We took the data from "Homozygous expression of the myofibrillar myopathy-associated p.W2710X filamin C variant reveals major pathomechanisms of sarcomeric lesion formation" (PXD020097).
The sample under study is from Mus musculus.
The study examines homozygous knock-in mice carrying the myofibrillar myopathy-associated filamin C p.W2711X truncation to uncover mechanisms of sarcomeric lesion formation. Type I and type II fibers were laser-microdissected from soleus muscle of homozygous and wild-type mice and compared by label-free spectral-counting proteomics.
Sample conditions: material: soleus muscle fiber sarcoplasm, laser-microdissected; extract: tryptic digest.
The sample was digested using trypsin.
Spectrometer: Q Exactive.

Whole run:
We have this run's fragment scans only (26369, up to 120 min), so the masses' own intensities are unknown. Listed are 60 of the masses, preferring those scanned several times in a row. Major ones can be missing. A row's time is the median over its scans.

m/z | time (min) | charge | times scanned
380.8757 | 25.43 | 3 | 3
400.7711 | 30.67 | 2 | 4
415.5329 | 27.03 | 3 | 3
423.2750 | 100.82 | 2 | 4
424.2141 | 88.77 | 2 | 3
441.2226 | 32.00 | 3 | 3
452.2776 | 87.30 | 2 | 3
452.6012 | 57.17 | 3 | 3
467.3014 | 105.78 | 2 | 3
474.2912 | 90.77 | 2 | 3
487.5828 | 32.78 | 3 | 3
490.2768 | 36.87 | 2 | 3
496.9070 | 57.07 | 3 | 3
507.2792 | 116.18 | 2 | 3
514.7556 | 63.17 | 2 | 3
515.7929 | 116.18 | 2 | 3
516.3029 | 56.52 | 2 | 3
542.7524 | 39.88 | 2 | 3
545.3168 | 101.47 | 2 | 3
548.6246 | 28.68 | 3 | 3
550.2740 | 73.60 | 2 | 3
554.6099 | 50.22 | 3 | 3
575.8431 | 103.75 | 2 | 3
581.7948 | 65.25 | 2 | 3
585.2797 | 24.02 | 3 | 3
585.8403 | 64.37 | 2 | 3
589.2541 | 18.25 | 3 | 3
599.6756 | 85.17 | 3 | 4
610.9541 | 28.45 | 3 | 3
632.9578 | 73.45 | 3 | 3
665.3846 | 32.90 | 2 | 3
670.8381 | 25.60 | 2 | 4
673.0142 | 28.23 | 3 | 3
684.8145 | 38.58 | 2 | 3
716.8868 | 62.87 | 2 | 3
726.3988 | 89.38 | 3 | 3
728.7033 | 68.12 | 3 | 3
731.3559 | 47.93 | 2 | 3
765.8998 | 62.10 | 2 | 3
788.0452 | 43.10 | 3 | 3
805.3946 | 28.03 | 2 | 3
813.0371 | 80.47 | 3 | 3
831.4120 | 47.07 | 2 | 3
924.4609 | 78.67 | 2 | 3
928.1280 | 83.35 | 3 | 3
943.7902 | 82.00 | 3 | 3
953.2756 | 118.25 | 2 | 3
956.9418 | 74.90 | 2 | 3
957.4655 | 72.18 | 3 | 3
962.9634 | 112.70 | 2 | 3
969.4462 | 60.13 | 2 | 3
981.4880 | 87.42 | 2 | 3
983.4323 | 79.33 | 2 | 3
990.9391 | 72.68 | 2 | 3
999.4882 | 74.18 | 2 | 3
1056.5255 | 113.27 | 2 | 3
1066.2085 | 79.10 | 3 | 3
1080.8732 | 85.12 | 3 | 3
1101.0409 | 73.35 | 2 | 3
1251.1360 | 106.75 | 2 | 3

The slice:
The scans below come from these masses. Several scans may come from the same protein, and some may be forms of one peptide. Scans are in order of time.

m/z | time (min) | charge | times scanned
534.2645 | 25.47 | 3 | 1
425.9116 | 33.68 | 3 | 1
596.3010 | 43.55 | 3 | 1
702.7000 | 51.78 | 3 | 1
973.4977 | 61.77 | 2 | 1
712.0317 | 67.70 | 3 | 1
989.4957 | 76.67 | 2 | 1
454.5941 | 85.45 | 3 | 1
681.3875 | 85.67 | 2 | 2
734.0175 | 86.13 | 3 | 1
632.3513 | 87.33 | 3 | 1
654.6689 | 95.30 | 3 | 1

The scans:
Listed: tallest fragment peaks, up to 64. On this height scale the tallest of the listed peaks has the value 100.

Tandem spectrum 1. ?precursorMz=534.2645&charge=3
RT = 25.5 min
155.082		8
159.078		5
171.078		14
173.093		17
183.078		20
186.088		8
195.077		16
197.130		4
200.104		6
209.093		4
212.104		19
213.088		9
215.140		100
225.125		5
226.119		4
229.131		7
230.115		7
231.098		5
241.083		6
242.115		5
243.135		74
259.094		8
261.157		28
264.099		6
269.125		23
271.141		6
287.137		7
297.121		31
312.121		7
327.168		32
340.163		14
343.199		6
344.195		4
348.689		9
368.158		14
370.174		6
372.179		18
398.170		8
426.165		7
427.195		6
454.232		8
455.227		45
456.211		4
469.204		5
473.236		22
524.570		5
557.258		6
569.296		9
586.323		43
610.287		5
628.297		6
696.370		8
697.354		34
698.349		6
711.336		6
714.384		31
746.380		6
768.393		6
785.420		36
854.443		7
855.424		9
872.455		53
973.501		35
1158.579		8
Sequence: no peptide assigned

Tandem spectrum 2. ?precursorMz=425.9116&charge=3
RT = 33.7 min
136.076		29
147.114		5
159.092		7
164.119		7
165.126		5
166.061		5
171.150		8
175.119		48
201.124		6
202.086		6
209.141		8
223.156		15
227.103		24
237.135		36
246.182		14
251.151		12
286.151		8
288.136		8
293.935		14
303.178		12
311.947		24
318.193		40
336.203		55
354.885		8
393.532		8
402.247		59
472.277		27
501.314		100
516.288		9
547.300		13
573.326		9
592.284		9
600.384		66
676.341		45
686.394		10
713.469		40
Sequence: HVVPNEVVVQR [very strong, 99%]
Interpreted peaks: y1 175.12 | a2 209.14 | b2 237.14 | y2-NH3 286.15 | y2 303.18 | b3-H2O 318.19 | b3 336.20 | y3 402.25 | y4 501.31 | b5 547.30 | y5 600.38 | b6 676.34

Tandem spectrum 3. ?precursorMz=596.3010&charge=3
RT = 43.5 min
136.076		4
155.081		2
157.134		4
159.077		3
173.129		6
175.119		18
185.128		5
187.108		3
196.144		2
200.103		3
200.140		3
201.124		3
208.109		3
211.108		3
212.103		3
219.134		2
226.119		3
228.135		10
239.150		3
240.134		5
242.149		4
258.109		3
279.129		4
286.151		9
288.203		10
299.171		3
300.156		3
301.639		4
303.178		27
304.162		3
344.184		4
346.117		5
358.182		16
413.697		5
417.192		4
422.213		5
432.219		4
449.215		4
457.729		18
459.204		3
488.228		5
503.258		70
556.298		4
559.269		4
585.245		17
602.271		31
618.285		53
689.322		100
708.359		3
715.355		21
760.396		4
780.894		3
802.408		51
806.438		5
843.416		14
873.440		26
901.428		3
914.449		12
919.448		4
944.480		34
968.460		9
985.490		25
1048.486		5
Sequence: KQC(+57.02)ANLQAAIADAEQR [very strong, 99%]
Interpreted peaks: int AI-CO 157.13 | y1 175.12 | int AI 185.13 | int QA 200.10 | int NL-CO 200.14 | int NL 228.14 | b2-H2O 239.15 | b2-NH3 240.13 | int LQ 242.15 | int EQ 258.11 | y2-NH3 286.15 | int ANL 299.17 | int IAD 300.16 | b5 2+ 301.64 | y2 303.18 | int C(+57.02)AN 346.12 | b6 2+ 358.18 | b7-NH3 2+ 413.70 | b3 417.19 | b7 2+ 422.21 | y3 432.22 | b8-NH3 2+ 449.22 | b8 2+ 457.73 | int C(+57.02)ANL 459.20 | b4 488.23 | y4 503.26 | b5-NH3 585.25 | b5 602.27 | y5 618.29 | y6 689.32 | b6 715.36 | y7 802.41 | b7 843.42 | y8 873.44 | b8 914.45 | y9 944.48 | b9-NH3 968.46 | b9 985.49

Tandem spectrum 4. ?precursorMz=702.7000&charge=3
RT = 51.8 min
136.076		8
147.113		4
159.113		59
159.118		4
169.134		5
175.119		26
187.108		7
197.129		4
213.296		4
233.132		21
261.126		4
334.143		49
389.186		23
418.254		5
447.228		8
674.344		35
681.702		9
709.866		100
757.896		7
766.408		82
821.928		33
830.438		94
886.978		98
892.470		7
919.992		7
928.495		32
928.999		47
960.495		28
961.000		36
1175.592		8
Sequence: SVM(+15.99)LQIAATELEKEESRR [very strong, 99%]
Interpreted peaks: a2 159.11 | y1 175.12 | b2 187.11 | int M(+15.99)L-CO 233.13 | int M(+15.99)L 261.13 | b3 334.14 | int M(+15.99)LQ 389.19 | y3 418.25 | b4 447.23 | y11 2+ 674.34 | y12 2+ 709.87 | y13-NH3 2+ 757.90 | y13 2+ 766.41 | y14-NH3 2+ 821.93 | b8 830.44 | y15 2+ 886.98 | y16-CH4SO 2+ 928.50 | y16-CH4SO 2+ isotope 929.00 | y16 2+ 960.50 | y16 2+ isotope 961.00 | y9 1175.59

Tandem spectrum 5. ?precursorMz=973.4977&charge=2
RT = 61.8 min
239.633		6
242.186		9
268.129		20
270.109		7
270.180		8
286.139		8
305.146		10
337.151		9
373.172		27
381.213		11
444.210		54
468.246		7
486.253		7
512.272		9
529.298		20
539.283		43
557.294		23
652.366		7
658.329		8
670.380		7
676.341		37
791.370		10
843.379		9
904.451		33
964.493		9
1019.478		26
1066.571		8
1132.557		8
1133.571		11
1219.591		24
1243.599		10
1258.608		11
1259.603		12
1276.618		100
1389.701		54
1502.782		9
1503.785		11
Sequence: no peptide assigned

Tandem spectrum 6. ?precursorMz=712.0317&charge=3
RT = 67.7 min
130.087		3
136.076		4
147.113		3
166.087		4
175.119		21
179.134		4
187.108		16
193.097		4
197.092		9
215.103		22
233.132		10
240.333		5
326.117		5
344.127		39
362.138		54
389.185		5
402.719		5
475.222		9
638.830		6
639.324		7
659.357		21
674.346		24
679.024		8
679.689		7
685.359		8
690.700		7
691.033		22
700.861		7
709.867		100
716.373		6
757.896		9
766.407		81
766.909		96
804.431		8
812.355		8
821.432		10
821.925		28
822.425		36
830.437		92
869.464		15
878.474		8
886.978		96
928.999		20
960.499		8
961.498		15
Compared with scan 4, the neutral mass is about 28.00 Da heavier. Recurring here: scan 4's y1, y11 2+, y12 2+, y13 2+, y15 2+ and y16 2+. Moved by the same mass: that scan's b2 to 215.10, b3 to 362.14, b4 to 475.22.
Sequence: (+27.99)-SVM(+15.99)LQIAATELEKEESRR [moderate, 80%]; S(+27.99)VM(+15.99)LQIAATELEKEESRR [very weak, 10%]
The peaks do not settle the modification site.
Interpreted peaks under the best match: y1 175.12 | a2 187.11 | b2-H2O 197.09 | b2 215.10 | b3-H2O 344.13 | b3 362.14 | int M(+15.99)LQ 389.19 | y6 2+ 402.72 | b4 475.22 | y10 2+ 638.83 | y11 2+ 674.35 | precursor-CH4SO 3+ 690.70 | y12-H2O 2+ 700.86 | y12 2+ 709.87 | y13-NH3 2+ 757.90 | y13 2+ 766.41 | y13 2+ isotope 766.91 | y6 804.43 | y14-H2O 2+ 821.43 | y14-NH3 2+ 821.93 | y14-NH3 2+ isotope 822.43 | y14 2+ 830.44 | y15 2+ 886.98 | y16 2+ 960.50

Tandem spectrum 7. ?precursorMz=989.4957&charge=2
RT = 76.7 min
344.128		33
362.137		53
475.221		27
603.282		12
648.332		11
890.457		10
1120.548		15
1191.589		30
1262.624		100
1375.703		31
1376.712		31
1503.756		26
Sequence: (+27.99)-SVM(+15.99)LQIAATELEKEESR [strong, 85%]
Interpreted peaks: b3-H2O 344.13 | b3 362.14 | b4 475.22 | b5 603.28 | y5 648.33 | y7 890.46 | y9 1120.55 | y10 1191.59 | y11 1262.62 | y12 1375.70 | y12 isotope 1376.71 | y13 1503.76

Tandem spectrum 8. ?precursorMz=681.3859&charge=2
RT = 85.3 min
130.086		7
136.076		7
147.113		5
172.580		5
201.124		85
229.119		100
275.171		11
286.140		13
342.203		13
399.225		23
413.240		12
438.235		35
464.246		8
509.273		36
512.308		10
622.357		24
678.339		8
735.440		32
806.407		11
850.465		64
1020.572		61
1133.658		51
Sequence: VELGIDLLAYGAK [very strong, 99%]
Interpreted peaks: y1-NH3 130.09 | imm. Y 136.08 | y1 147.11 | a2 201.12 | b2 229.12 | y3 275.17 | int GID 286.14 | b3 342.20 | b4 399.23 | int ELGI 413.24 | y4 438.24 | y5 509.27 | b5 512.31 | y6 622.36 | y7 735.44 | y8 850.47 | y10 1020.57 | y11 1133.66

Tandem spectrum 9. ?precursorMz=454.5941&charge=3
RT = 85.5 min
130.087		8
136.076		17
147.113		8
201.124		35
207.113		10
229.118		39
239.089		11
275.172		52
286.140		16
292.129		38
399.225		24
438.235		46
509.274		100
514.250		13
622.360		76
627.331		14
Same neutral mass as scan 8, in a different charge state and at about the same time. Shared peaks include scan 8's b2, b4, y1, y3, y4, y5 and y6.
Sequence: VELGIDLLAYGAK [very strong, 99%]
Interpreted peaks: y1-NH3 130.09 | imm. Y 136.08 | y1 147.11 | a2 201.12 | b2 229.12 | y3 275.17 | int GID 286.14 | int AYG 292.13 | b4 399.23 | y4 438.24 | y5 509.27 | y6 622.36 | b6 627.33

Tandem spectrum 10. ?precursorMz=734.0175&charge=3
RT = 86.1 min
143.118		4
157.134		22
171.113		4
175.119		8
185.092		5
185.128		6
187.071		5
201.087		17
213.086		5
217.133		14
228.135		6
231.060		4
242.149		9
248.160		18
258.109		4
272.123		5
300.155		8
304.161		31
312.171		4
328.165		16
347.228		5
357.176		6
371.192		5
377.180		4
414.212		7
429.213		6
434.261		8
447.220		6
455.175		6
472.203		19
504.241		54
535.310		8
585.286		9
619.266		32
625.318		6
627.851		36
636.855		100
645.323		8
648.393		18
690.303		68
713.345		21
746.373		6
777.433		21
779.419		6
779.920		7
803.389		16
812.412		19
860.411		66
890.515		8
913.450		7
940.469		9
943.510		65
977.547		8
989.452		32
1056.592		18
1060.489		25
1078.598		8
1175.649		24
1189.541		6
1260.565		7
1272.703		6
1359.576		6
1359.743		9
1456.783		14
Sequence: unknown
Some peaks fit a peptide that may have been co-isolated: ALDPFTTPSPPTSLEITSVTK/3 at m/z 734.72, with b2 185.13 | y2 248.16 | b3 300.16 | y3 347.23 | y4 434.26 | y5 535.31 | b6 645.32 | y6 648.39 | b7 746.37 | y7 777.43 | y8 890.52 | y9 977.55 | y10 1078.60 | y11 1175.65 | y12 1272.70 | y13 1359.74 | y14 1456.78

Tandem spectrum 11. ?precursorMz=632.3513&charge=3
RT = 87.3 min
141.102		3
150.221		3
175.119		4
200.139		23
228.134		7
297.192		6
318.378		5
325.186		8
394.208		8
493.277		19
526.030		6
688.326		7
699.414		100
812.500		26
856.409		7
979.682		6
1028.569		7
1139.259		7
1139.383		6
Sequence: (+57.02)-VAPAPAGVFTDIPISNIR [weak, 40%]
Interpreted peaks: y1 175.12 | a2 200.14 | b2 228.13 | a3 297.19 | b3 325.19 | int PAPAG 394.21 | b5 493.28 | y6 699.41 | y7 812.50 | y9 1028.57

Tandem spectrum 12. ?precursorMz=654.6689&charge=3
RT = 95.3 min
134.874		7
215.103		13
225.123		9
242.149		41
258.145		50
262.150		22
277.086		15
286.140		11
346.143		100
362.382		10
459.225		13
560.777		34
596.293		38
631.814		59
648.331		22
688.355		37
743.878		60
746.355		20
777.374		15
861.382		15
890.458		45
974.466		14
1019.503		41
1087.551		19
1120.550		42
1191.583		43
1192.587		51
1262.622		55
Against scan 7, the neutral mass is about 15.99 Da lighter. The peaks in common include scan 7's y5, y7, y9, y10 and y11. Moved by the same mass: that scan's b3 to 346.14, b4 to 459.23.
Sequence: (+27.99)-SVMLQIAATELEKEESR [moderate, 70%]; S(+27.99)VMLQIAATELEKEESR [very weak, 15%]
The peaks do not settle the modification site.
Interpreted peaks under the best match: b2 215.10 | int LQ 242.15 | int EK 258.15 | y2 262.15 | b3 346.14 | b4 459.23 | y9 2+ 560.78 | y10 2+ 596.29 | y11 2+ 631.81 | y5 648.33 | y12 2+ 688.36 | y13-NH3 2+ 743.88 | y6 777.37 | y7 890.46 | y8 1019.50 | y9 1120.55 | y10 1191.58 | y10 isotope 1192.59 | y11 1262.62

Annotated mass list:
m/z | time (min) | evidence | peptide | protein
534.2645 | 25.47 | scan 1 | not assigned | -
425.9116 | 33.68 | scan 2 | HVVPNEVVVQR | Gsn
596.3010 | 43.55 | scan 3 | KQC(+57.02)ANLQAAIADAEQR | KRT6A of Homo sapiens (or a close relative), a contaminant
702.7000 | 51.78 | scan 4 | SVM(+15.99)LQIAATELEKEESRR | Tnni2
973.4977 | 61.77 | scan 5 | not assigned | -
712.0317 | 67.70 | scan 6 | (+27.99)-SVM(+15.99)LQIAATELEKEESRR (site uncertain) | Tnni2
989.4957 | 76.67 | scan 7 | (+27.99)-SVM(+15.99)LQIAATELEKEESR | Tnni2
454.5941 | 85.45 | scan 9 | VELGIDLLAYGAK | Myoz1
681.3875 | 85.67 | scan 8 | VELGIDLLAYGAK | Myoz1
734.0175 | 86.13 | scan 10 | not assigned | -
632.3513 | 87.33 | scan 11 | (+57.02)-VAPAPAGVFTDIPISNIR (only a guess) | Dlat, if the peptide is right
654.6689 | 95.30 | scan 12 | (+27.99)-SVMLQIAATELEKEESR (site uncertain) | Tnni2

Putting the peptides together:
- Scans 4, 6, 7 and 12: 2 peptides of Troponin I, fast skeletal muscle (Tnni2, P13412). These scans cover residues 20-37 of its 182 residues.